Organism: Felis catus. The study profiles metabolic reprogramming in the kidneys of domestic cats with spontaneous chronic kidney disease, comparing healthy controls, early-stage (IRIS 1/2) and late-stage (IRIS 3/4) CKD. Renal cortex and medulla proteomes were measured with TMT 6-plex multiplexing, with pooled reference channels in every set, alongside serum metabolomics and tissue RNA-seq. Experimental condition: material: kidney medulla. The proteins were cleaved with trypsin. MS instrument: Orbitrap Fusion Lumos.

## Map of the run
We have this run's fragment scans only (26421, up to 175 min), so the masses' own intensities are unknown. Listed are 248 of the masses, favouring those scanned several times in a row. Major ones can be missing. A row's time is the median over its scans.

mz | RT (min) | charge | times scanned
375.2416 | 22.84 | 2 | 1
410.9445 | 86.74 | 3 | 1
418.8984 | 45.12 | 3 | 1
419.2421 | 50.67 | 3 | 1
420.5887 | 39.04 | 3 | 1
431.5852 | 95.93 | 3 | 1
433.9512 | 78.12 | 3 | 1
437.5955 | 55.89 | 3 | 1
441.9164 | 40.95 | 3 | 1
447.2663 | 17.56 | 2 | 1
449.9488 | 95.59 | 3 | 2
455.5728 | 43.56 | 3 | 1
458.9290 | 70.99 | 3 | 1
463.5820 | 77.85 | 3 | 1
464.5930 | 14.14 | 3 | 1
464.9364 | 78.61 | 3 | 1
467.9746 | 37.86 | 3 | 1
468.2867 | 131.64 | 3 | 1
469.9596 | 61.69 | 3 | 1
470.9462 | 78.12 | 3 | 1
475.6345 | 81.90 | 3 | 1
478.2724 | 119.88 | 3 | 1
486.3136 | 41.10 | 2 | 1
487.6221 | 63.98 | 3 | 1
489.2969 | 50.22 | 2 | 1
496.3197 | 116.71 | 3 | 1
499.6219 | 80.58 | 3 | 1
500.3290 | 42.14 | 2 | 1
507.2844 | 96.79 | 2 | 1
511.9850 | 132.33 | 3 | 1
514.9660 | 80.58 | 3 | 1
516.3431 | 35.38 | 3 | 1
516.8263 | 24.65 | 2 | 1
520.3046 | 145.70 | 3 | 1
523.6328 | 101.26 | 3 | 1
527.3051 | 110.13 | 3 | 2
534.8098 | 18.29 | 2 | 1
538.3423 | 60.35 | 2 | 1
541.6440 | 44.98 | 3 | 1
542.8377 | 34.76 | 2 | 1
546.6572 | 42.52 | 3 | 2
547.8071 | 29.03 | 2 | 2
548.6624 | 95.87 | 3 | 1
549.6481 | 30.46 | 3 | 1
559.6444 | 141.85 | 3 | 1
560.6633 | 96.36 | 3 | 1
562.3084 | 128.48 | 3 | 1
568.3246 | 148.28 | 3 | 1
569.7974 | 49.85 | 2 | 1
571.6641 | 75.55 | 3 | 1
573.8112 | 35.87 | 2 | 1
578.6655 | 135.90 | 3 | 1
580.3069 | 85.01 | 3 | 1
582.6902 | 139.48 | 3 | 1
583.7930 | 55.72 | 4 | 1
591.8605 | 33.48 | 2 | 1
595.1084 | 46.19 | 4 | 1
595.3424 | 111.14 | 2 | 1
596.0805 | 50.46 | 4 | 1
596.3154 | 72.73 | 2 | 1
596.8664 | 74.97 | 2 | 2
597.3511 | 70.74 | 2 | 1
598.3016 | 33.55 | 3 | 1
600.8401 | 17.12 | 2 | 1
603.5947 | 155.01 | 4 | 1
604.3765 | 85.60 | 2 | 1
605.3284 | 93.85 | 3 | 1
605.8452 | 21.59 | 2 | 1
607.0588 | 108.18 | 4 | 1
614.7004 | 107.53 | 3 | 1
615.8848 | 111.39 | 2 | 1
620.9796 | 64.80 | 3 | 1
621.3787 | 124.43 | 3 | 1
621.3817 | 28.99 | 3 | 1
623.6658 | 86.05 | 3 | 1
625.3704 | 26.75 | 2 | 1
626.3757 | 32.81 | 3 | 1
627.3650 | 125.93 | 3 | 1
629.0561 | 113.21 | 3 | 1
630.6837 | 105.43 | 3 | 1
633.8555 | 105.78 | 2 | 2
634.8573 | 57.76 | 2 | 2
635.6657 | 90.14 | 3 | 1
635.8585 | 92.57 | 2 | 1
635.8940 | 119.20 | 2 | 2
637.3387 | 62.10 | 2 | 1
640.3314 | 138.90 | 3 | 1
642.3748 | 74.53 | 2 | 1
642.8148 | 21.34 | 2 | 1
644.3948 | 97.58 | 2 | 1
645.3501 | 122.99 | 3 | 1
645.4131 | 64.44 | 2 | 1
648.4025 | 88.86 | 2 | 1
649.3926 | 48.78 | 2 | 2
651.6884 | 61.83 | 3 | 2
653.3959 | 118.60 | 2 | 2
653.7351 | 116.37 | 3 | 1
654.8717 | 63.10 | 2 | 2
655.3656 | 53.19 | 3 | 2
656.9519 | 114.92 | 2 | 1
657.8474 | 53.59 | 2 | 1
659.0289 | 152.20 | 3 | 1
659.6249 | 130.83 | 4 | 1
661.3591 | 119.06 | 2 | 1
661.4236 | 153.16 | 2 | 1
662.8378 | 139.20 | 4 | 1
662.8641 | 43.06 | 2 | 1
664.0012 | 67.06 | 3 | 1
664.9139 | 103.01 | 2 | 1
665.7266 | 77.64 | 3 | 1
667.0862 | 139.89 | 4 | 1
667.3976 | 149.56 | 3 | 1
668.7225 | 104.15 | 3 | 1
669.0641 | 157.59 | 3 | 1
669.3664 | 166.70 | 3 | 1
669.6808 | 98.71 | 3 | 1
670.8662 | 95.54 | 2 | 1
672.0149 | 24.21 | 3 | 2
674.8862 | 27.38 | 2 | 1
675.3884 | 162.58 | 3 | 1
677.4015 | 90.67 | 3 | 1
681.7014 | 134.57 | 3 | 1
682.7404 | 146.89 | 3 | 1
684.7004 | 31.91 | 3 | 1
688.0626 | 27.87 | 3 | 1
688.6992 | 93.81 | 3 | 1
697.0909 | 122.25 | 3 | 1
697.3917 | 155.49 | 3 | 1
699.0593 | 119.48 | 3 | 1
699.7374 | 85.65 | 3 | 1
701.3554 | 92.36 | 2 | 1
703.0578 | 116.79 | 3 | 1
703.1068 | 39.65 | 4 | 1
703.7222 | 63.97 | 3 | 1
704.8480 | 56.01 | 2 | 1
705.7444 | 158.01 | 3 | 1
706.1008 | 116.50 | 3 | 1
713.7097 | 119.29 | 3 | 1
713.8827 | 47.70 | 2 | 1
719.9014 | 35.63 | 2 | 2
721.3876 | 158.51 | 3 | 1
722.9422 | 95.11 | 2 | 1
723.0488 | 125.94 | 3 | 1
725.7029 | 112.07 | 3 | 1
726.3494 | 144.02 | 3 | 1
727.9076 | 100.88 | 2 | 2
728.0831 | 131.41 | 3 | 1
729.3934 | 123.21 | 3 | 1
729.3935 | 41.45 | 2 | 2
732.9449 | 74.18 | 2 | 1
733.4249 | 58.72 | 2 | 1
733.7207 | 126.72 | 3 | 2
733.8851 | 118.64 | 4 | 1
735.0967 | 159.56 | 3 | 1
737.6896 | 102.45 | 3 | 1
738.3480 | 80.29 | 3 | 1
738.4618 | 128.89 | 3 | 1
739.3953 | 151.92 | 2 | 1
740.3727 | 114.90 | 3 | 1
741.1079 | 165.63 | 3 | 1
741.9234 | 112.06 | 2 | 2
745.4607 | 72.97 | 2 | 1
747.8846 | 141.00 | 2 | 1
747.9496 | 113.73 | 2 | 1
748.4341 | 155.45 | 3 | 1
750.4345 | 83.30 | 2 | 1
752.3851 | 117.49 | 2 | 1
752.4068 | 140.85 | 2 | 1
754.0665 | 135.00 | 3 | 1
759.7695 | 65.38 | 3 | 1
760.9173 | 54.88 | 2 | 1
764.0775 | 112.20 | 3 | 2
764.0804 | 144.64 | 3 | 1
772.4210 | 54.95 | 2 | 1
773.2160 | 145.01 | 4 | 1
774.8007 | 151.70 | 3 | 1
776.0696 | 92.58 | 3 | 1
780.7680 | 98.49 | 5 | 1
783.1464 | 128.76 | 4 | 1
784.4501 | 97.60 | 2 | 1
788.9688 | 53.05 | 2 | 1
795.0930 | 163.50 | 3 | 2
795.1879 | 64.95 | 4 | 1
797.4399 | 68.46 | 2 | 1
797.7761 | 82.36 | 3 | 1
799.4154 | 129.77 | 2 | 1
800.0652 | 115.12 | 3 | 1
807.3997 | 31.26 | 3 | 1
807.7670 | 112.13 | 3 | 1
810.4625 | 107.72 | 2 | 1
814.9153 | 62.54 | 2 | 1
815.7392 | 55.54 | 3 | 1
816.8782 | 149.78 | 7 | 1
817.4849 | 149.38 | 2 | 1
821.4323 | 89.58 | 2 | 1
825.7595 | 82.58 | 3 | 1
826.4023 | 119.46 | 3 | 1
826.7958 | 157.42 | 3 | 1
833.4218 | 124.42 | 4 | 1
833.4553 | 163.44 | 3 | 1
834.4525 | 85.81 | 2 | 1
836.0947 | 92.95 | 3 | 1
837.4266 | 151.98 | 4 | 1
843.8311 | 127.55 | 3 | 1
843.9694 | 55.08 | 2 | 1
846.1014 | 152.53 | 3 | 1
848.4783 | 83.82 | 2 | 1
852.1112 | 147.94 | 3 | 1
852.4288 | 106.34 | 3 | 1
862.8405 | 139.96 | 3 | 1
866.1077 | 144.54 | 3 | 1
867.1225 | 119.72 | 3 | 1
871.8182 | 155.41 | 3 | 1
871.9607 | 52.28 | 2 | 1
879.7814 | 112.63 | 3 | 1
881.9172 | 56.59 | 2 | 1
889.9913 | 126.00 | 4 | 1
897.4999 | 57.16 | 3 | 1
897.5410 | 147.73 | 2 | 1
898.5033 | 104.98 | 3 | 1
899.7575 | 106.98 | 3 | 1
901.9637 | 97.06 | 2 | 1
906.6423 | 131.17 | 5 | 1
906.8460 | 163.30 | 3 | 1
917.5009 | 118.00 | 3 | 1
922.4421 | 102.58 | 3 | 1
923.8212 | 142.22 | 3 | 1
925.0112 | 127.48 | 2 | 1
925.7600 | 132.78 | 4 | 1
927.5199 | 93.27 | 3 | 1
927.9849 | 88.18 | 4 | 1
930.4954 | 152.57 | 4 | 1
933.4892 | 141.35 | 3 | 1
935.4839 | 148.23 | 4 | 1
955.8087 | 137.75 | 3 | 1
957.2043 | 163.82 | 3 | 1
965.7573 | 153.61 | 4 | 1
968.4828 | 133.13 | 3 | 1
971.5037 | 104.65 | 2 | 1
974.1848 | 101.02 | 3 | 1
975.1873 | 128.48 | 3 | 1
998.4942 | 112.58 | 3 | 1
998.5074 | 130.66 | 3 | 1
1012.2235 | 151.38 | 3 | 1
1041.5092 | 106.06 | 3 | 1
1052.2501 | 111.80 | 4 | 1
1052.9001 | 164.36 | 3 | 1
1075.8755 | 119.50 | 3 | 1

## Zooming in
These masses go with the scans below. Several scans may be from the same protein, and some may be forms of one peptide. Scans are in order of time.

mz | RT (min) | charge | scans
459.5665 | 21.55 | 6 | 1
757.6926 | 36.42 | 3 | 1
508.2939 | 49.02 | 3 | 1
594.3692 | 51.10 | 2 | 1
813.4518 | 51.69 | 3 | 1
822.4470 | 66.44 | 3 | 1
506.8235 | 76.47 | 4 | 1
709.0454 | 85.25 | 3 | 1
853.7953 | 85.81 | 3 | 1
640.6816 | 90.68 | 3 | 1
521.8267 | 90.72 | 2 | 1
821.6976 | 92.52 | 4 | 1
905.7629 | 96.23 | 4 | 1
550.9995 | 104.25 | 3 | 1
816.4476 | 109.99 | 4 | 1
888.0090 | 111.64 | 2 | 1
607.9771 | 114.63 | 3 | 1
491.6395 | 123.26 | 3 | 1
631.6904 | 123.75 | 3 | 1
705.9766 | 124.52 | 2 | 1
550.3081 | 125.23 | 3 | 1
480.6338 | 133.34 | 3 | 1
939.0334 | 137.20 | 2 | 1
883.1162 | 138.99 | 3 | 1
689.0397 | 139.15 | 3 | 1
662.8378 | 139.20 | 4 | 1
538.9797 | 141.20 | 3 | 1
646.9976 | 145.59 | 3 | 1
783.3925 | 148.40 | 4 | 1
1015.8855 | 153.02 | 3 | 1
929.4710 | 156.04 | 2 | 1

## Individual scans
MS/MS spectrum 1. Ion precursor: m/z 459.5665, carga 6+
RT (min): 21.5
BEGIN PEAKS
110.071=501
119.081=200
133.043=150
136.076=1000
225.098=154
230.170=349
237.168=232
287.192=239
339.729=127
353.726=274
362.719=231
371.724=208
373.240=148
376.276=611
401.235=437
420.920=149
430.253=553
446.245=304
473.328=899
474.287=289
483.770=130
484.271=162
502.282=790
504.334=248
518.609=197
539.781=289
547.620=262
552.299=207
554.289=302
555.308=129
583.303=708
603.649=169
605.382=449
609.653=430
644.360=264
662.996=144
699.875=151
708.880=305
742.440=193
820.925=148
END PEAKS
Peptide call: [+229.1629]-GNTYTC[+57.0215]SVSHEALHSHHTQK[+229.1629], 99%
Source protein: Ig-like domain-containing protein (A0ABI7Y2L6)
Fragment ions: 136.076 Y immonium | 502.282 b3 | 376.276 y1 | 110.071 H immonium | 605.382 y3 | 401.235 b2 | 609.653 y14+++ | 230.170 whole tag | 708.880 y10++ | 474.287 a3 | 644.360 y9++ | 547.620 y12+++ | 504.334 y2 | 287.192 b1 | 362.719 y4-H2O++ | 371.724 y4++ | 552.299 y7++ | 518.609 y11+++ | 742.440 y4 | 484.271 b3-H2O | 225.098 internal SH | 699.875 y10-H2O++ | 133.043 C(cam) immonium | 373.240 a2 | 820.925 y12++ | 662.996 y15+++ | 483.770 y6++

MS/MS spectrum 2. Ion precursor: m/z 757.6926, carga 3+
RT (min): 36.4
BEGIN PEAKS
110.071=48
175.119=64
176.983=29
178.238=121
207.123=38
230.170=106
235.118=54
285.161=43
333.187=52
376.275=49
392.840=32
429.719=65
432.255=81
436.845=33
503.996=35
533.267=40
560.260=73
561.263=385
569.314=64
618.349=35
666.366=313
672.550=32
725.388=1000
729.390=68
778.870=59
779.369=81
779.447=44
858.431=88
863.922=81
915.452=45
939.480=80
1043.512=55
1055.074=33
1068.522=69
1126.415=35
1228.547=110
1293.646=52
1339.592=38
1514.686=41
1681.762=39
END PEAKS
Peptide call: [+229.1629]-GC[+57.0215]NPVTGQC[+57.0215]EC[+57.0215]LPHVTGR, 99%
Source protein: Laminin subunit gamma 1 (LAMC1, A0ABI7WDT1)
Fragment ions: 561.263 b3 | 666.366 y6 | 1228.547 y10 | 230.170 whole tag | 858.431 b6 | 432.255 y4 | 939.480 y8 | 1068.522 y9 | 569.314 y5 | 175.119 y1 | 1043.512 b8 | 235.118 internal PH | 333.187 y3 | 110.071 H immonium | 915.452 b7 | 779.447 y7 | 285.161 y5++ | 1514.686 y13 | 533.267 a3 | 207.123 internal PH-CO | 1339.592 y11-NH3

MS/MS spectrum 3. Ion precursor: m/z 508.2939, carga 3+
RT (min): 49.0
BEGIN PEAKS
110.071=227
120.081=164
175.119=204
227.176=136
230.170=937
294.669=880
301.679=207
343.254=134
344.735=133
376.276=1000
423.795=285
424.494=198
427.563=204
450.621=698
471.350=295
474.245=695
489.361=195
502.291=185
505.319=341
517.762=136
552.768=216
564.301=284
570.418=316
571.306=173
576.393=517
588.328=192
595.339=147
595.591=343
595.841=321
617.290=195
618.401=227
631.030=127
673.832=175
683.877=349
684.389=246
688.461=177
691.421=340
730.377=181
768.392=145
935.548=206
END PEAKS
Peptide call: [+229.1629]-RSDIMDSLK[+229.1629], 99%
Source protein: UDP-glucuronosyltransferase (UGT3A2, A0ABI7Y5G0)
Fragment ions: 376.276 y1 | 230.170 whole tag | 294.669 b3++ | 474.245 b6++ | 576.393 y3 | 691.421 y4 | 471.350 y2-H2O | 684.389 b4-NH3 | 935.548 y6 | 489.361 y2 | 588.328 b3 | 502.291 parent-H2O+++ | 571.306 b3-NH3 | 517.762 b7++

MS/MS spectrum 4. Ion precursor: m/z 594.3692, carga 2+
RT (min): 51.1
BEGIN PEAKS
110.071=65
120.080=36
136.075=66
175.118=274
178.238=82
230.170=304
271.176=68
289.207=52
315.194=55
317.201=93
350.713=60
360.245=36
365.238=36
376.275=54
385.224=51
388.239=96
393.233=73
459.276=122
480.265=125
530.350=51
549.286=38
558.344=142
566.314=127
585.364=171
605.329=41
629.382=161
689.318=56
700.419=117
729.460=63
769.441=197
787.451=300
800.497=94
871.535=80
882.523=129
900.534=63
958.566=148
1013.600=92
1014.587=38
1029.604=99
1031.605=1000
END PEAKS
Peptide call: [+229.1629]-SAAVAASIIR, 99%
Source protein: UDP-glucuronosyltransferase (UGT3A2, A0ABI7Y5G0)
Fragment ions: 230.170 whole tag | 787.451 b7 | 175.118 y1 | 769.441 b7-H2O | 585.364 parent-H2O++ | 629.382 b5 | 558.344 b4 | 882.523 b8-H2O | 459.276 b3 | 700.419 b6 | 388.239 b2 | 800.497 y8 | 317.201 b1 | 871.535 y9 | 271.176 y2-NH3 | 900.534 b8 | 729.460 y7 | 289.207 a1 | 530.350 a4 | 365.238 y7++ | 360.245 a2

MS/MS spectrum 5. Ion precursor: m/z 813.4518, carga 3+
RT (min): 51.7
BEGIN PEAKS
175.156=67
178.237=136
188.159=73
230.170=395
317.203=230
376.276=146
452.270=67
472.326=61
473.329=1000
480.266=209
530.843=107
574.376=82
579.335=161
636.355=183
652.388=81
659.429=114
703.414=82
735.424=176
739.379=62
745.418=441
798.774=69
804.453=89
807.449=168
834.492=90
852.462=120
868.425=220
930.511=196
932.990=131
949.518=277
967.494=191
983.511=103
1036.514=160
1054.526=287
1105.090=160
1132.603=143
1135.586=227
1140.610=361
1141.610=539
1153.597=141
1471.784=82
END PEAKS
Peptide call: [+229.1629]-SYVGVVDGENEK[+229.1629]ETPK[+229.1629], 99%
Source protein: Villin-1 (VIL1, A0ABI7YPH3)
Fragment ions: 473.329 y2 | 745.418 y9++ | 230.170 whole tag | 949.518 b7 | 317.203 b1 | 1135.586 b9 | 480.266 b2 | 930.511 y13++ | 636.355 b4 | 735.424 b5 | 807.449 parent-H2O+++ | 579.335 b3 | 376.276 y1 | 932.990 b13++ | 852.462 y11++ | 530.843 y5++ | 983.511 b14++ | 834.492 b6 | 574.376 y3 | 703.414 y4 | 652.388 y7++ | 452.270 a2

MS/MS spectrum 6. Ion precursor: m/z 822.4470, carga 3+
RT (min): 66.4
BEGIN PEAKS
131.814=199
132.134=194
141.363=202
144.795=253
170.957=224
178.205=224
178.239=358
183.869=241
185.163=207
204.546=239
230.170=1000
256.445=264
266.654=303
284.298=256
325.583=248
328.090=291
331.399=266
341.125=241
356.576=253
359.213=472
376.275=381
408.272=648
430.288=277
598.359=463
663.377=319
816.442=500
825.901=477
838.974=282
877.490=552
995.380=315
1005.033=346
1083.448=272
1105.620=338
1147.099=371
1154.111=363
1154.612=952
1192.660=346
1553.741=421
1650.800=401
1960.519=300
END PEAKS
Peptide call: [+229.1629]-EVK[+229.1629]PPGEETSQLYSISSR, 90%
Source protein: Pro-interleukin-16 (IL16, A0ABI7ZVL7)
Fragment ions: 230.170 whole tag | 408.272 b3++ | 877.490 b12++ | 816.442 parent-H2O+++ | 825.901 y15++ | 359.213 b1 | 598.359 b7++ | 1553.741 y14 | 1650.800 y15 | 430.288 a2

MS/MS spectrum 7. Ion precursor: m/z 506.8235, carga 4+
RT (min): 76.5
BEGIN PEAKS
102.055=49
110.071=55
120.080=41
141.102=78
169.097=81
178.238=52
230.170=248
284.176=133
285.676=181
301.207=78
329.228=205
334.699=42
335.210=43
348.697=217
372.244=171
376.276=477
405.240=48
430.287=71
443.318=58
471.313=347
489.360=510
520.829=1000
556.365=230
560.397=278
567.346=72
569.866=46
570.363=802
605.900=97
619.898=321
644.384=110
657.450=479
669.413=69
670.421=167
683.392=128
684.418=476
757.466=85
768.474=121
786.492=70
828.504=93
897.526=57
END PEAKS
Peptide call: [+229.1629]-AAVPDK[+229.1629]VVEPALK[+229.1629], 99%
Source protein: Villin-1 (VIL1, A0ABI7YPH3)
Fragment ions: 520.829 b6++ | 570.363 b7++ | 489.360 y2 | 657.450 y4 | 376.276 y1 | 684.418 b9++ | 471.313 b3 | 619.898 b8++ | 560.397 y3 | 230.170 whole tag | 329.228 y4++ | 372.244 b2 | 683.392 b5 | 169.097 internal PA | 141.102 internal PA-CO | 301.207 b1 | 786.492 y5 | 669.413 internal VPDK[+229.1629] | 443.318 a3 | 897.526 internal PDK[+229.1629]VVE | 102.055 E immonium

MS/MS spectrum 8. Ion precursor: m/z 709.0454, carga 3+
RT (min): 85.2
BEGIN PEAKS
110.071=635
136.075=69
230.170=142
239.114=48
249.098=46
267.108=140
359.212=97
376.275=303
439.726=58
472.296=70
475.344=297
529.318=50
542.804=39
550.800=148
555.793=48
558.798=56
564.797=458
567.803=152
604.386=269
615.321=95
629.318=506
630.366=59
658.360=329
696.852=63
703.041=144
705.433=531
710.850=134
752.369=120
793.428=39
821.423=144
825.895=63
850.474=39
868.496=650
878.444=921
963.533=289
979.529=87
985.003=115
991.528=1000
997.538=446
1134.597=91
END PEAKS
Peptide call: [+229.1629]-ELGEYGLHEYTEVK[+229.1629], 99%
Source protein: Aldehyde dehydrogenase domain-containing protein (ALDH1A1, A0ABI7Y9T4)
Fragment ions: 991.528 b7 | 878.444 b6 | 868.496 y5 | 110.071 H immonium | 705.433 y4 | 629.318 b9++ | 564.797 b8++ | 997.538 y6 | 658.360 b4 | 376.275 y1 | 475.344 y2 | 963.533 a7 | 604.386 y3 | 567.803 y7++ | 821.423 b5 | 703.041 parent-H2O+++ | 230.170 whole tag | 267.108 internal HE | 710.850 b10++ | 752.369 b11-H2O++ | 359.212 b1 | 1134.597 y7 | 979.529 y6-H2O | 472.296 b2 | 136.075 Y immonium | 825.895 b12++ | 630.366 a4 | 558.798 y7-H2O++ | 529.318 b3 | 555.793 b8-H2O++ | 239.114 internal HE-CO | 249.098 internal HE-H2O | 793.428 a5

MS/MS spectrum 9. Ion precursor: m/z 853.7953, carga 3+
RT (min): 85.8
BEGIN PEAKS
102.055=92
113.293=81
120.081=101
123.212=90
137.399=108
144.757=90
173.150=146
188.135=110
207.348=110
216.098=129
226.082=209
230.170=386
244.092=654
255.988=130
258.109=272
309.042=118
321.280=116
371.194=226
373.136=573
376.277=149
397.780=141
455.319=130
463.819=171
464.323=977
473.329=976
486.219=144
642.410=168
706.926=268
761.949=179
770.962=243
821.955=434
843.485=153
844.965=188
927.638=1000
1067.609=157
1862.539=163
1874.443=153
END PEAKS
Peptide call: NEELEQLYQEQEVPK[+229.1629]PK[+229.1629], 99%
Source protein: pyridoxal 5'-phosphate synthase (PNPO, A0ABI8AJ43)
Fragment ions: 927.638 y4 | 464.323 y4++ | 473.329 y2 | 244.092 b2 | 373.136 b3 | 230.170 whole tag | 258.109 internal EQ | 706.926 y8++ | 770.962 y9++ | 371.194 internal LEQ | 226.082 b2-H2O | 761.949 y9-H2O++ | 642.410 y7++ | 843.485 y10-H2O++ | 376.277 y1 | 486.219 b4 | 455.319 y2-H2O | 216.098 a2 | 102.055 E immonium

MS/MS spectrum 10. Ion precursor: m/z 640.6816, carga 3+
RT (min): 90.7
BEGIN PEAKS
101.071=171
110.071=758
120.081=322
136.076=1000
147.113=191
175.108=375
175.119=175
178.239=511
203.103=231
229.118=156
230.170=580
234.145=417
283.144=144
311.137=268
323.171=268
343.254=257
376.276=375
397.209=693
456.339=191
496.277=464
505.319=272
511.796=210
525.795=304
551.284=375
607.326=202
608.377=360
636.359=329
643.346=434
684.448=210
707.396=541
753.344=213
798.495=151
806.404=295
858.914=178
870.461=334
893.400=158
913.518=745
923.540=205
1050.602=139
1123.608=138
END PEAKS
Peptide call: [+229.1629]-ILLDNDHYAMEK[+229.1629], 99%
Source protein: Lon protease homolog 2, peroxisomal (LONP2, A0ABI7W5S6)
Fragment ions: 136.076 Y immonium | 110.071 H immonium | 913.518 b6 | 230.170 whole tag | 707.396 y4 | 376.276 y1 | 870.461 y5 | 636.359 y3 | 525.795 b7++ | 505.319 y2 | 343.254 b1 | 684.448 b4 | 607.326 b8++ | 456.339 b2 | 229.118 internal LD | 798.495 b5

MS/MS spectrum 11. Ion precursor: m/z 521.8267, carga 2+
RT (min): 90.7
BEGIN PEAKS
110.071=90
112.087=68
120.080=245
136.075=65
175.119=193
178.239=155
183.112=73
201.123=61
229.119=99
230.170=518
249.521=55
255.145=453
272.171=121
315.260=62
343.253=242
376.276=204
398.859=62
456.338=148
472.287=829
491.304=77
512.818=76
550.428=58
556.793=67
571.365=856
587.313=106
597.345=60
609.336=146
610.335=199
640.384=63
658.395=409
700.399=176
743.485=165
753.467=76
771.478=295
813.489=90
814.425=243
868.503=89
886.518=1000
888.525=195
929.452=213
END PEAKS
Peptide call: [+229.1629]-LLDSLPR, 99%
Source protein: Lon protease homolog 2, peroxisomal (LONP2, A0ABI7W5S6)
Fragment ions: 571.365 b3 | 472.287 y4 | 230.170 whole tag | 255.145 y2-NH3 | 658.395 b4 | 771.478 b5 | 343.253 b1 | 175.119 y1 | 700.399 y6 | 743.485 a5 | 456.338 b2 | 272.171 y2 | 587.313 y5 | 229.119 internal LD | 512.818 parent-H2O++ | 753.467 b5-H2O | 183.112 internal SL-H2O | 112.087 R-NH3 immonium | 640.384 b4-H2O | 315.260 a1 | 201.123 internal SL

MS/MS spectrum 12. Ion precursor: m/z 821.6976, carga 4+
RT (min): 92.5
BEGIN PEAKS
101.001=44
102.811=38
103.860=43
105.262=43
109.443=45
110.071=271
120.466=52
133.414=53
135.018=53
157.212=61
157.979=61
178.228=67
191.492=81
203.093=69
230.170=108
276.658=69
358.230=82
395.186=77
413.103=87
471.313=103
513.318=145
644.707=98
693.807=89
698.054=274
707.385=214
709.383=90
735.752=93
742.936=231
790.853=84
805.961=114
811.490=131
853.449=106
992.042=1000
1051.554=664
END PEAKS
Peptide call: [+229.1629]-QLPTAAPDK[+229.1629]TEVTGDHIPTPQDLPQR, 90%
Source protein: cAMP-regulated phosphoprotein 19 (ARPP19, A0ABI7XAH6)
Fragment ions: 992.042 b15++ | 1051.554 y9 | 110.071 H immonium | 707.385 b16+++ | 513.318 y4 | 811.490 b6 | 805.961 b11++ | 230.170 whole tag | 853.449 y7 | 471.313 b2 | 358.230 b1

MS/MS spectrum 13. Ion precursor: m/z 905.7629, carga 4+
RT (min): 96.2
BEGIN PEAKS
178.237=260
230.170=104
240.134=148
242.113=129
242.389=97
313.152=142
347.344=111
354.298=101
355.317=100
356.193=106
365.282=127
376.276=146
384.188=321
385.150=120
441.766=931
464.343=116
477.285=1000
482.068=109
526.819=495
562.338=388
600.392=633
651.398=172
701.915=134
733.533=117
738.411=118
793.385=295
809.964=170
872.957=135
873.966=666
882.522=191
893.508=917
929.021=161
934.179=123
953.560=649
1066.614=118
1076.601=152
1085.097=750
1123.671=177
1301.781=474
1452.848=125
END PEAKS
Peptide call: [+229.1629]-LASVPAGGAVAVSAAPGSAAPAAGSTPAAAEEK[+229.1629]K[+229.1629], 90%
Source protein: Large ribosomal subunit protein P2 (RPLP2, A0ABI7W5G5)
Fragment ions: 893.508 y14++ | 1085.097 y19++ | 953.560 b9 | 600.392 b4 | 1301.781 y8 | 384.188 internal PGSAA | 882.522 b8 | 1123.671 b11 | 651.398 y8++ | 929.021 y15++ | 240.134 internal AAP | 376.276 y1 | 313.152 internal APGS | 701.915 y9++ | 242.113 internal PGS | 733.533 y2 | 230.170 whole tag

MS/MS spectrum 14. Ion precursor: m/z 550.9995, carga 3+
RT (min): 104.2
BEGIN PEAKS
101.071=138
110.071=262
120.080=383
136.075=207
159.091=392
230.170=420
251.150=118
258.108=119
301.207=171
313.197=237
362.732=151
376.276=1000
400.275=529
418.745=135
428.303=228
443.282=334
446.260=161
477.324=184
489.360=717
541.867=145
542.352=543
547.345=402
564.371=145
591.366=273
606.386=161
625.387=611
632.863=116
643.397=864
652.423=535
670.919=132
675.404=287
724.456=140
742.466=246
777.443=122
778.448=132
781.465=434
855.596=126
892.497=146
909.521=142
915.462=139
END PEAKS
Peptide call: [+229.1629]-AAAVTVQEYLK[+229.1629], 99%
Source protein: Villin-1 (VIL1, A0ABI7YPH3)
Fragment ions: 376.276 y1 | 643.397 b5 | 489.360 y2 | 625.387 b5-H2O | 542.352 b4 | 652.423 y3 | 781.465 y4 | 230.170 whole tag | 443.282 b3 | 742.466 b6 | 136.075 Y immonium | 301.207 b1 | 446.260 y5-H2O++ | 892.497 y5-NH3 | 909.521 y5 | 724.456 b6-H2O | 101.071 Q immonium | 258.108 internal QE

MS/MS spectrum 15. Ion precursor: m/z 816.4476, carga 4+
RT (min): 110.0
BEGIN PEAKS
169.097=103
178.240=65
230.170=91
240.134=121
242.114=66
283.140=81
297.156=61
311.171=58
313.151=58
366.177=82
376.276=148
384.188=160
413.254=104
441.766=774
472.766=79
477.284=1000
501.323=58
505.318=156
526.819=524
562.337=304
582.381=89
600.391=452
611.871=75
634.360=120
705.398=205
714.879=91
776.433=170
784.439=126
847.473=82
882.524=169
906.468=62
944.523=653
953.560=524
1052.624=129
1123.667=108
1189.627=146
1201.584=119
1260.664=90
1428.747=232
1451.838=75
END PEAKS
Against scan 13, the neutral mass is about 357.26 Da lighter. Shared peaks include scan 13's b4, b8, b9, b11 and y1. Shifted by that mass, divided by the ion's charge: scan 13's y8 to 944.523 (y7 here), y8++ to 472.766 (y7++ here), y14++ to 714.879 (y13++ here), y19++ to 906.468 (y18++ here).
Peptide call: [+229.1629]-LASVPAGGAVAVSAAPGSAAPAAGSTPAAAEEK[+229.1629], 99%
Source protein: Large ribosomal subunit protein P2 (RPLP2, A0ABI7W5G5)
Fragment ions: 944.523 y7 | 953.560 b9 | 600.391 b4 | 1428.747 y13 | 705.398 y4 | 776.433 y5 | 882.524 b8 | 384.188 internal PGSAA | 505.318 y2 | 376.276 y1 | 1189.627 y10 | 1052.624 b10 | 240.134 internal AAP | 634.360 y3 | 1123.667 b11 | 169.097 internal PA | 230.170 whole tag | 714.879 y13++ | 1260.664 y11 | 582.381 b4-H2O | 847.473 y6 | 283.140 internal PAGG | 472.766 y7++ | 1451.838 b15 | 242.114 internal PGS | 906.468 y18++ | 297.156 internal AAPG | 313.151 internal APGS | 501.323 b3 | 311.171 internal AAPA

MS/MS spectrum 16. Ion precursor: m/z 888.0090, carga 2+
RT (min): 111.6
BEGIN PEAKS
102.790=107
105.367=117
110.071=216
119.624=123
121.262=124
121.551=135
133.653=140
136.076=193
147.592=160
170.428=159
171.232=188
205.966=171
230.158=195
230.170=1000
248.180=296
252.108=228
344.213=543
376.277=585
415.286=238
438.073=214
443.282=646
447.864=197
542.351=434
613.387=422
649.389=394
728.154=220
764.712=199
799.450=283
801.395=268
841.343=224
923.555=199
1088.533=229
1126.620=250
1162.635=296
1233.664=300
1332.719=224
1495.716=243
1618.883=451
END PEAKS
Peptide call: [+229.1629]-NVVAGEVEVSWK[+229.1629], 99%
Source protein: Villin-1 (VIL1, A0ABI7YPH3)
Fragment ions: 230.170 whole tag | 443.282 b2 | 376.277 y1 | 344.213 b1 | 542.351 b3 | 613.387 b4 | 649.389 y3 | 1233.664 y9 | 1162.635 y8 | 799.450 b6 | 1126.620 b9 | 415.286 a2 | 1332.719 y10

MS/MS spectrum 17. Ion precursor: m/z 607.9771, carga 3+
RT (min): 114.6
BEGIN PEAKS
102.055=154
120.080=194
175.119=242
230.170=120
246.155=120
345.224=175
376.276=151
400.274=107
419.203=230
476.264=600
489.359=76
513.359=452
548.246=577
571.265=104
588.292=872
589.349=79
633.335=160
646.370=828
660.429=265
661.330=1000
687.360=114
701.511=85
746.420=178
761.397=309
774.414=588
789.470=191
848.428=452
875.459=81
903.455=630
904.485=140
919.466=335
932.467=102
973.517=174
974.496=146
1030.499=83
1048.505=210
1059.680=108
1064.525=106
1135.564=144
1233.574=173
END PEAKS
Peptide call: [+229.1629]-AVIFEDC[+57.0215]AVPMANR, 99%
Source protein: Acyl-CoA dehydrogenase family member 8 (ACAD8, A0ABI7XAX1)
Fragment ions: 588.292 y5 | 513.359 b3 | 660.429 b4 | 175.119 y1 | 120.080 F immonium | 789.470 b5 | 102.055 E immonium | 1135.564 b8 | 230.170 whole tag | 687.360 y6 | 400.274 b2 | 1064.525 b7 | 571.265 y5-NH3

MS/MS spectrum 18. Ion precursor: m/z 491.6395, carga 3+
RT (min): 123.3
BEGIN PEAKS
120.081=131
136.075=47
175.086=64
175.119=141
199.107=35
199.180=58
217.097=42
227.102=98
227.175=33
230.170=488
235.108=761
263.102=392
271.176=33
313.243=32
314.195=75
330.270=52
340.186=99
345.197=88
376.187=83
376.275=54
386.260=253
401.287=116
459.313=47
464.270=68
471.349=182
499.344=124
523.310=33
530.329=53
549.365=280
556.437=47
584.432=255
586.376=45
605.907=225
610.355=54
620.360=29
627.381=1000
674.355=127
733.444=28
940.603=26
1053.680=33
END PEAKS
Peptide call: DFLLK[+229.1629]PELLR, 99%
Source protein: RNA helicase (DDX39B, A0ABI7Z9L1)
Fragment ions: 627.381 y5 | 235.108 a2 | 230.170 whole tag | 263.102 b2 | 549.365 y7++ | 584.432 internal LLK[+229.1629] | 605.907 y8++ | 471.349 internal LK[+229.1629] | 175.119 y1 | 120.081 F immonium | 401.287 y3 | 340.186 internal PEL | 227.102 internal PE | 376.187 b3 | 314.195 y5++ | 199.180 internal LL-CO | 610.355 y5-NH3 | 530.329 y4 | 199.107 internal PE-CO | 271.176 y2-NH3 | 227.175 internal LL

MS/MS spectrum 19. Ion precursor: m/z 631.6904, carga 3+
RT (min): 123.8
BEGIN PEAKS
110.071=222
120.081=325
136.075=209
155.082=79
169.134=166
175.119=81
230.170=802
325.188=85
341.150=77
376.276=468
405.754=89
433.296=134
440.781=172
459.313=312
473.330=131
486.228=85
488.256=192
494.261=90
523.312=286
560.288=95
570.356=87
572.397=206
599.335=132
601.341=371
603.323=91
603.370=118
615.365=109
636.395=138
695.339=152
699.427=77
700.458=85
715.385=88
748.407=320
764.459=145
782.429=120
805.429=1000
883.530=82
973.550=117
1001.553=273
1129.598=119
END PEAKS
Peptide call: [+229.1629]-EEIFGPVQQIM[+15.9949]K[+229.1629], 99%
Source protein: Aldehyde dehydrogenase domain-containing protein (ALDH1A1, A0ABI7Y9T4)
Fragment ions: 805.429 b5 | 230.170 whole tag | 376.276 y1 | 601.341 b3 | 120.081 F immonium | 748.407 b4 | 459.313 y2-CH4SO | 523.312 y2 | 1001.553 b7 | 572.397 y3-CH4SO | 488.256 b2 | 764.459 y4 | 636.395 y3 | 973.550 a7 | 325.188 internal PVQ | 700.458 y4-CH4SO | 155.082 internal GP

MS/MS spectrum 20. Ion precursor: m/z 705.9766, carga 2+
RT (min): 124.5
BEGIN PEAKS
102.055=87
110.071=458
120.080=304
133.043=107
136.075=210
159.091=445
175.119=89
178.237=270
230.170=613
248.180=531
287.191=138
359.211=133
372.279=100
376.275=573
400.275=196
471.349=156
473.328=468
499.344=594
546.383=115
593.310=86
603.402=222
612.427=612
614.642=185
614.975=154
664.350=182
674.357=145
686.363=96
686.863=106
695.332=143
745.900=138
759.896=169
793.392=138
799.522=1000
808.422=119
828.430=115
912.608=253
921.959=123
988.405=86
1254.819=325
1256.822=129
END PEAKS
Peptide call: [+229.1629]-GLVLPVGGIK[+229.1629], 99%
Source protein: Lon protease homolog 2, peroxisomal (LONP2, A0ABI7W5S6)
Fragment ions: 799.522 y6 | 230.170 whole tag | 612.427 b4 | 499.344 b3 | 376.275 y1 | 912.608 y7 | 603.402 y4 | 400.275 b2 | 471.349 a3 | 287.191 b1 | 546.383 y3 | 372.279 a2

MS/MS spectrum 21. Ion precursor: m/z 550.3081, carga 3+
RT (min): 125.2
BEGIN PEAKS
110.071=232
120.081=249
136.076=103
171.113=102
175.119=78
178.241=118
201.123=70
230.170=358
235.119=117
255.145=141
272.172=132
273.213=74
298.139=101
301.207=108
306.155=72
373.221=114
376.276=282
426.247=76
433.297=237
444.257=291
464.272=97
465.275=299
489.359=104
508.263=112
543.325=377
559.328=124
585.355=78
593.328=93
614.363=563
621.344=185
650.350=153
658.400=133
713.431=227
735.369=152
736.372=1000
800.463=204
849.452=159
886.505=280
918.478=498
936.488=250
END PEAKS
Peptide call: [+229.1629]-DYIDISVAVATPR, 99%
Source protein: Dihydrolipoyllysine-residue succinyltransferase component of 2-oxoglutarate dehydrogenase complex, mitochondrial (DLST, A0ABI8ACZ6)
Fragment ions: 736.372 b4 | 614.363 y6 | 918.478 b6-H2O | 543.325 y5 | 230.170 whole tag | 444.257 y4 | 936.488 b6 | 713.431 y7 | 800.463 y8 | 621.344 b3 | 849.452 b5 | 255.145 y2-NH3 | 272.172 y2 | 373.221 y3 | 508.263 b2 | 136.076 Y immonium | 171.113 internal VA | 175.119 y1 | 426.247 y4-H2O | 201.123 internal IS

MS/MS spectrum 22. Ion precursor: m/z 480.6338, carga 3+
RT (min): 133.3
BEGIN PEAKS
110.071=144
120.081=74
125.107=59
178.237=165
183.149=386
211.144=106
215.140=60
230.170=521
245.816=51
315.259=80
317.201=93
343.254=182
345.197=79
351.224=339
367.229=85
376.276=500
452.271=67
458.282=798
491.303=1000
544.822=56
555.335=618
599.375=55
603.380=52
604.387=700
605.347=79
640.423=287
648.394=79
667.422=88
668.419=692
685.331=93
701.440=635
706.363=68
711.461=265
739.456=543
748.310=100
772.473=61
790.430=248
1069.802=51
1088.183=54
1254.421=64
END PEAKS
Peptide call: [+229.1629]-IDPLAPLDK[+229.1629], 99%
Source protein: S-(hydroxymethyl)glutathione dehydrogenase (ADH5, A0ABI7ZZ88)
Fragment ions: 491.303 y2 | 458.282 b2 | 604.387 y3 | 668.419 b4 | 701.440 y4 | 555.335 b3 | 739.456 b5 | 230.170 whole tag | 376.276 y1 | 183.149 internal PL-CO | 351.224 y4++ | 640.423 a4 | 711.461 a5 | 343.254 b1 | 211.144 internal PL | 315.259 a1 | 772.473 y5

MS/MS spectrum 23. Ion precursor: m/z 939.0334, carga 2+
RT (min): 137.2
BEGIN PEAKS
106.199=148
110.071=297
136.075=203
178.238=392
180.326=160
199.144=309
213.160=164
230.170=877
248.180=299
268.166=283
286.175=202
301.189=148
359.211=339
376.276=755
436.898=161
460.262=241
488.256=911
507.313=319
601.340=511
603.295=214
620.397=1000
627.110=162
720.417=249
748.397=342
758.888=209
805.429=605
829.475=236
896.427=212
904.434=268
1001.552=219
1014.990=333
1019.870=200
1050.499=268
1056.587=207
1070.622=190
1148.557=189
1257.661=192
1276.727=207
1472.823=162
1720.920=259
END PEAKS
Relative to scan 19, this peptide measures about 16.00 Da lighter. Shared peaks include scan 19's b2, b3, b4, b5, b7 and y1. Moved by the same mass: scan 19's y2 to 507.313, y3 to 620.397.
Peptide call: [+229.1629]-EEIFGPVQQIMK[+229.1629], 99%
Source protein: Aldehyde dehydrogenase domain-containing protein (ALDH1A1, A0ABI7Y9T4)
Fragment ions: 620.397 y3 | 488.256 b2 | 230.170 whole tag | 376.276 y1 | 805.429 b5 | 601.340 b3 | 748.397 b4 | 359.211 b1 | 507.313 y2 | 720.417 a4 | 460.262 a2 | 1001.552 b7 | 1276.727 y9 | 1257.661 b9

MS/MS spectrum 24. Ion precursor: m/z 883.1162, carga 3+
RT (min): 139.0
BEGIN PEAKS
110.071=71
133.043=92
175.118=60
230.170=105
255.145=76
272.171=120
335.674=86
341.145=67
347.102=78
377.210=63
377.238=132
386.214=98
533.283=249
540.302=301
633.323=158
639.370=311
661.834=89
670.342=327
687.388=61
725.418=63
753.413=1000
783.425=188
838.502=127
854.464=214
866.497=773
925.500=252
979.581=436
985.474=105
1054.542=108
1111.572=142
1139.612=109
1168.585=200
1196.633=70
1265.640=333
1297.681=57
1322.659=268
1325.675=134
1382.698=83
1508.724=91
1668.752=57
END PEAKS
Peptide call: [+229.1629]-FYVNLLC[+57.0215]GEGPGGEAALHFNPR, 99%
Source protein: Galectin (A0ABI8AAP9)
Fragment ions: 753.413 b4 | 866.497 b5 | 979.581 b6 | 1265.640 y12 | 670.342 y5 | 639.370 b3 | 540.302 b2 | 1322.659 y13 | 925.500 y8 | 533.283 y4 | 854.464 y7 | 1168.585 y11 | 783.425 y6 | 633.323 y12++ | 1111.572 y10 | 1325.675 b9 | 377.238 b1 | 838.502 a5 | 272.171 y2 | 1139.612 b7 | 1054.542 y9 | 230.170 whole tag | 386.214 y3 | 133.043 C(cam) immonium | 1508.724 y15 | 661.834 y13++ | 335.674 y5++ | 1382.698 b10 | 347.102 internal C[+57.0215]GE | 255.145 y2-NH3 | 110.071 H immonium | 1196.633 b8 | 341.145 internal GEGP | 725.418 a4 | 175.118 y1 | 1668.752 y16 | 1297.681 a9

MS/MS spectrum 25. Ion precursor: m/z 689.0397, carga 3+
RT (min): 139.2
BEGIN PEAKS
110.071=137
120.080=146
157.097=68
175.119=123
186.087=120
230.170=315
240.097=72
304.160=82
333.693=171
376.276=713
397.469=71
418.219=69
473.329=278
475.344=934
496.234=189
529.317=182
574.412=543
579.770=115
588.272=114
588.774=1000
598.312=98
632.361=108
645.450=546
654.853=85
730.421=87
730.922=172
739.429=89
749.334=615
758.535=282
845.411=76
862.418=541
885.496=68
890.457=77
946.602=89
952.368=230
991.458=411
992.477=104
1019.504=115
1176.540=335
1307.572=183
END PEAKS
Peptide call: [+229.1629]-EMSGDLEQGMLAVVK[+229.1629], 99%
Source protein: Annexin (ANXA11, A0ABI7Z3U0)
Fragment ions: 475.344 y2 | 376.276 y1 | 749.334 b5 | 645.450 y4 | 574.412 y3 | 862.418 b6 | 991.458 b7 | 1176.540 b9 | 230.170 whole tag | 758.535 y5 | 1307.572 b10 | 529.317 y8-NH3++ | 186.087 internal QG | 946.602 y7

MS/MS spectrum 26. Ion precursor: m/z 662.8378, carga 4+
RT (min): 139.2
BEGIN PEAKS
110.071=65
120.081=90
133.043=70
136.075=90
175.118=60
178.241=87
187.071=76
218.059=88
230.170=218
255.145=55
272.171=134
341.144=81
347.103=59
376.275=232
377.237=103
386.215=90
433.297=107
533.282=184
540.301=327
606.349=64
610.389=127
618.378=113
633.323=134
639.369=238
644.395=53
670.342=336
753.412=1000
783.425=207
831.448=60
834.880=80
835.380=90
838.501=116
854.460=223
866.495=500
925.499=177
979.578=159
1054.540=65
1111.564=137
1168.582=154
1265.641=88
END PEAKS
Peptide call: [+229.1629]-FYVNLLC[+57.0215]GEGPGGEAALHFNPR picked at isotope +1, 99%
Source protein: Galectin (A0ABI8AAP9)
Fragment ions: 753.412 b4 | 866.495 b5 | 670.342 y5 | 540.301 b2 | 639.369 b3 | 854.460 y7 | 230.170 whole tag | 783.425 y6 | 533.282 y4 | 925.499 y8 | 979.578 b6 | 1168.582 y11 | 1111.564 y10 | 272.171 y2 | 633.323 y12++ | 838.501 a5 | 377.237 b1 | 120.081 F immonium | 386.215 y3 | 835.380 y16++ isotope | 136.075 Y immonium | 218.059 internal C[+57.0215]G | 1265.641 y12 | 341.144 internal GEGP | 834.880 y16++ | 187.071 internal GE | 133.043 C(cam) immonium | 110.071 H immonium | 1054.540 y9 | 175.118 y1 | 347.103 internal C[+57.0215]GE | 255.145 y2-NH3

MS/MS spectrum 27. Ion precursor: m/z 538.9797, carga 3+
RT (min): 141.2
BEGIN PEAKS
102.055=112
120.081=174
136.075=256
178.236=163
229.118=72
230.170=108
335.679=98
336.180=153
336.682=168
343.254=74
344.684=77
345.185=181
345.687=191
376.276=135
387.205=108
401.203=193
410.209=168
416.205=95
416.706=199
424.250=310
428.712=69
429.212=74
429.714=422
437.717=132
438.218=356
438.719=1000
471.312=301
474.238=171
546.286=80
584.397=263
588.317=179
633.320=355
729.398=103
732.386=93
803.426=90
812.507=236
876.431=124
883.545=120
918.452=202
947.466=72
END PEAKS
Peptide call: [+229.1629]-LQILDAVSLEER, 99%
Source protein: Lon protease homolog 2, peroxisomal (LONP2, A0ABI7W5S6)
Fragment ions: 633.320 y5 | 471.312 b2 | 584.397 b3 | 812.507 b5 | 918.452 y8 | 883.545 b6 | 102.055 E immonium | 230.170 whole tag | 732.386 y6 | 803.426 y7 | 546.286 y4 | 343.254 b1

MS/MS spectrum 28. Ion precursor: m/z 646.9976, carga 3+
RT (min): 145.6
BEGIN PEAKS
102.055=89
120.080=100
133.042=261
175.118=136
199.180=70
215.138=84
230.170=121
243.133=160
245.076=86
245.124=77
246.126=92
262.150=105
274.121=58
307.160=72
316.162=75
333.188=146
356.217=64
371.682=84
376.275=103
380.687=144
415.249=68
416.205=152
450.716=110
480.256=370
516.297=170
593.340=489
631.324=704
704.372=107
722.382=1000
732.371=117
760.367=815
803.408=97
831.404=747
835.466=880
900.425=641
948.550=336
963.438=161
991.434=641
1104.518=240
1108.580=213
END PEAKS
Peptide call: [+229.1629]-GAGTDEAC[+57.0215]LIEIFASR, 99%
Source protein: Annexin (ANXA11, A0ABI7Z3U0)
Fragment ions: 722.382 y6 | 835.466 y7 | 760.367 b6 | 831.404 b7 | 631.324 b5 | 991.434 b8 | 593.340 y5 | 480.256 y4 | 948.550 y8 | 133.042 C(cam) immonium | 1104.518 b9 | 1108.580 y9 | 516.297 b4 | 963.438 a8 | 243.133 internal IE | 333.188 y3 | 175.118 y1 | 230.170 whole tag | 732.371 a6 | 704.372 y6-H2O | 262.150 y2 | 120.080 F immonium | 803.408 a7 | 246.126 internal C[+57.0215]L-CO | 102.055 E immonium | 245.076 internal DE | 215.138 internal IE-CO | 245.124 y2-NH3 | 316.162 y3-NH3 | 415.249 b3 | 356.217 internal LIE | 274.121 internal C[+57.0215]L

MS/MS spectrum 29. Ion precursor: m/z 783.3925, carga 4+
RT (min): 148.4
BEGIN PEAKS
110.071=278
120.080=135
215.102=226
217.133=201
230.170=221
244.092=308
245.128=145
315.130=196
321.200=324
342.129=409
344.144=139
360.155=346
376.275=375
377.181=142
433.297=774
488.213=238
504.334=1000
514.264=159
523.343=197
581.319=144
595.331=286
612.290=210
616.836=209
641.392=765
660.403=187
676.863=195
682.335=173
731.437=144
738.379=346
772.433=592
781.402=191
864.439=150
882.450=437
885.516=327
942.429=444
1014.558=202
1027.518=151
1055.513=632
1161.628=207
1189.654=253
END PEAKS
Peptide call: VDEFVTHNLPFDQINEAFELMHAGK[+229.1629], 99%
Source protein: S-(hydroxymethyl)glutathione dehydrogenase (ADH5, A0ABI7ZZ88)
Fragment ions: 504.334 y3 | 433.297 y2 | 641.392 y4 | 1055.513 b9 | 772.433 y5 | 942.429 b8 | 376.275 y1 | 360.155 internal PFD | 738.379 y11++ | 885.516 y6 | 321.200 y4++ | 244.092 internal DQ | 110.071 H immonium | 488.213 internal PFDQ | 215.102 b2 | 230.170 whole tag | 616.836 y9++ | 1161.628 y8 | 1014.558 y7 | 217.133 internal PF-CO | 315.130 internal NEA | 1027.518 a9 | 245.128 internal PF | 581.319 y8++ | 344.144 b3 | 120.080 F immonium

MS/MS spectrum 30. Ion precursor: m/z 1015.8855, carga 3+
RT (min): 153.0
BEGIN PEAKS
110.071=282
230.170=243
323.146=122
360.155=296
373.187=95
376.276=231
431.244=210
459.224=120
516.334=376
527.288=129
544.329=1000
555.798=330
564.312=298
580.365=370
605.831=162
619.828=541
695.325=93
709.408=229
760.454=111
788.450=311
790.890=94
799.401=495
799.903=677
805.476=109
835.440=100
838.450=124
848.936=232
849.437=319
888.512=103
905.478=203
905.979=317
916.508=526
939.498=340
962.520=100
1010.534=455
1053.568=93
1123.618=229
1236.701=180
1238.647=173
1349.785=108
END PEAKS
Peptide call: [+229.1629]-GSGIPFQHGQPFDVLLIATEEGFK[+229.1629], 99%
Source protein: Galectin (A0ABI8AAP9)
Fragment ions: 544.329 b4 | 799.903 b13++ isotope | 619.828 b10++ | 916.508 b7 | 799.401 b13++ | 1010.534 y7 | 516.334 a4 | 580.365 y3 | 939.498 y6 | 555.798 b9++ | 849.437 b14++ isotope | 905.979 b15++ isotope | 788.450 b6 | 360.155 internal PFD | 110.071 H immonium | 230.170 whole tag | 848.936 b14++ | 376.276 y1 | 709.408 y4 | 1123.618 y8 | 431.244 b3 | 905.478 b15++ | 1236.701 y9 | 1238.647 b10 | 527.288 b8++ | 838.450 y5 | 323.146 internal QHG | 459.224 internal PFDV | 760.454 a6 | 1349.785 y10 | 888.512 a7 | 373.187 internal PFQ | 790.890 b13-NH3++ | 695.325 internal PFQHGQ | 1053.568 b8

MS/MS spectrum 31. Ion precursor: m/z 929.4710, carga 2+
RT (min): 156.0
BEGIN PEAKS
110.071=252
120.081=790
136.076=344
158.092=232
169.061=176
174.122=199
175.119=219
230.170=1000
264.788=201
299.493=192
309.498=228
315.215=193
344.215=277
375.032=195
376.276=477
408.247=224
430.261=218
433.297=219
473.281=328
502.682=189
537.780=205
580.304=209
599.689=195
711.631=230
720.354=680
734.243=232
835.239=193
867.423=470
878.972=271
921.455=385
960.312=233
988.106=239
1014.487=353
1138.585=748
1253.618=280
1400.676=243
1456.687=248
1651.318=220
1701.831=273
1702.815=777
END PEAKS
Peptide call: [+229.1629]-NNFDFFIEEALGGR, 99%
Source protein: UDP-glucuronosyltransferase (UGT3A2, A0ABI7Y5G0)
Fragment ions: 230.170 whole tag | 120.081 F immonium | 1138.585 y10 | 720.354 b4 | 867.423 b5 | 1014.487 b6 | 473.281 y5 | 1253.618 y11 | 344.215 b1 | 1456.687 b10 | 1400.676 y12 | 158.092 y1-NH3 | 175.119 y1 | 430.261 a2

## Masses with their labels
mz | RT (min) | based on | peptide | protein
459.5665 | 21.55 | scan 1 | [+229.1629]-GNTYTC[+57.0215]SVSHEALHSHHTQK[+229.1629] | Ig-like domain-containing protein (A0ABI7Y2L6)
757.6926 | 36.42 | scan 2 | [+229.1629]-GC[+57.0215]NPVTGQC[+57.0215]EC[+57.0215]LPHVTGR | LAMC1
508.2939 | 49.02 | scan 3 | [+229.1629]-RSDIMDSLK[+229.1629] | UGT3A2
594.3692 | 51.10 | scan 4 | [+229.1629]-SAAVAASIIR | UGT3A2
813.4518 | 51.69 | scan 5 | [+229.1629]-SYVGVVDGENEK[+229.1629]ETPK[+229.1629] | VIL1
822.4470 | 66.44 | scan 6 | [+229.1629]-EVK[+229.1629]PPGEETSQLYSISSR | IL16
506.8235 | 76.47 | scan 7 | [+229.1629]-AAVPDK[+229.1629]VVEPALK[+229.1629] | VIL1
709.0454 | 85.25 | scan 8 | [+229.1629]-ELGEYGLHEYTEVK[+229.1629] | ALDH1A1
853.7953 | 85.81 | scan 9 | NEELEQLYQEQEVPK[+229.1629]PK[+229.1629] | PNPO
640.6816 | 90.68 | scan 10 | [+229.1629]-ILLDNDHYAMEK[+229.1629] | LONP2
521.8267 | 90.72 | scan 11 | [+229.1629]-LLDSLPR | LONP2
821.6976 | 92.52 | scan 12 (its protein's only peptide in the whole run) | [+229.1629]-QLPTAAPDK[+229.1629]TEVTGDHIPTPQDLPQR | ARPP19 (rests on one peptide)
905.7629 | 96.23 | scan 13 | [+229.1629]-LASVPAGGAVAVSAAPGSAAPAAGSTPAAAEEK[+229.1629]K[+229.1629] | RPLP2
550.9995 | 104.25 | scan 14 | [+229.1629]-AAAVTVQEYLK[+229.1629] | VIL1
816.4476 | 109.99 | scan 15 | [+229.1629]-LASVPAGGAVAVSAAPGSAAPAAGSTPAAAEEK[+229.1629] | RPLP2
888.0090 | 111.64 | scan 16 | [+229.1629]-NVVAGEVEVSWK[+229.1629] | VIL1
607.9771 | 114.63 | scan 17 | [+229.1629]-AVIFEDC[+57.0215]AVPMANR | ACAD8
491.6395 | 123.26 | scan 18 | DFLLK[+229.1629]PELLR | DDX39B
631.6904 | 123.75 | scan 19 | [+229.1629]-EEIFGPVQQIM[+15.9949]K[+229.1629] | ALDH1A1
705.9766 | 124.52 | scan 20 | [+229.1629]-GLVLPVGGIK[+229.1629] | LONP2
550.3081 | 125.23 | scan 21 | [+229.1629]-DYIDISVAVATPR | DLST
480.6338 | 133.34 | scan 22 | [+229.1629]-IDPLAPLDK[+229.1629] | ADH5
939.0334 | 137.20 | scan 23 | [+229.1629]-EEIFGPVQQIMK[+229.1629] | ALDH1A1
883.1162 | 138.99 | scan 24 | [+229.1629]-FYVNLLC[+57.0215]GEGPGGEAALHFNPR | Galectin (A0ABI8AAP9)
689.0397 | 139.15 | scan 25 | [+229.1629]-EMSGDLEQGMLAVVK[+229.1629] | ANXA11
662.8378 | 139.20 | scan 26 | [+229.1629]-FYVNLLC[+57.0215]GEGPGGEAALHFNPR picked at isotope +1 | Galectin (A0ABI8AAP9)
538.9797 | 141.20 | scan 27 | [+229.1629]-LQILDAVSLEER | LONP2
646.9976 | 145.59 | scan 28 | [+229.1629]-GAGTDEAC[+57.0215]LIEIFASR | ANXA11
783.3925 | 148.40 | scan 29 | VDEFVTHNLPFDQINEAFELMHAGK[+229.1629] | ADH5
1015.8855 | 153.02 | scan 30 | [+229.1629]-GSGIPFQHGQPFDVLLIATEEGFK[+229.1629] | Galectin (A0ABI8AAP9)
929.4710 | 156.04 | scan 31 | [+229.1629]-NNFDFFIEEALGGR | UGT3A2

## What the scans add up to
- Scans 3, 4 and 31: 3 peptides of UDP-glucuronosyltransferase (UGT3A2, A0ABI7Y5G0). These scans cover residues 91-104, 127-135 and 435-444 of its 523 residues.
- Scans 5, 7, 14 and 16: 4 peptides of Villin-1 (VIL1, A0ABI7YPH3). These scans cover residues 147-158, 206-221, 238-250 and 673-683 of its 827 residues.
- Scans 8, 19 and 23: 2 peptides of Aldehyde dehydrogenase domain-containing protein (ALDH1A1, A0ABI7Y9T4). These scans cover residues 399-410 and 477-490 of its 501 residues.
- Scans 10, 11, 20 and 27: 4 peptides of Lon protease homolog 2, peroxisomal (LONP2, A0ABI7W5S6). These scans cover residues 204-210, 229-240, 367-378 and 805-814 of its 882 residues.
- Scans 13 and 15: 2 peptides of Large ribosomal subunit protein P2 (RPLP2, A0ABI7W5G5). These scans cover residues 62-95 of its 115 residues.
- Scans 22 and 29: 2 peptides of S-(hydroxymethyl)glutathione dehydrogenase (ADH5, A0ABI7ZZ88). These scans cover residues 160-168 and 342-366 of its 374 residues.
- Scans 24, 26 and 30: 2 peptides of Galectin (A0ABI8AAP9). These scans cover residues 36-57 and 79-102 of its 166 residues.
- Scans 25 and 28: 2 peptides of Annexin (ANXA11, A0ABI7Z3U0). These scans cover residues 311-326 and 437-451 of its 529 residues.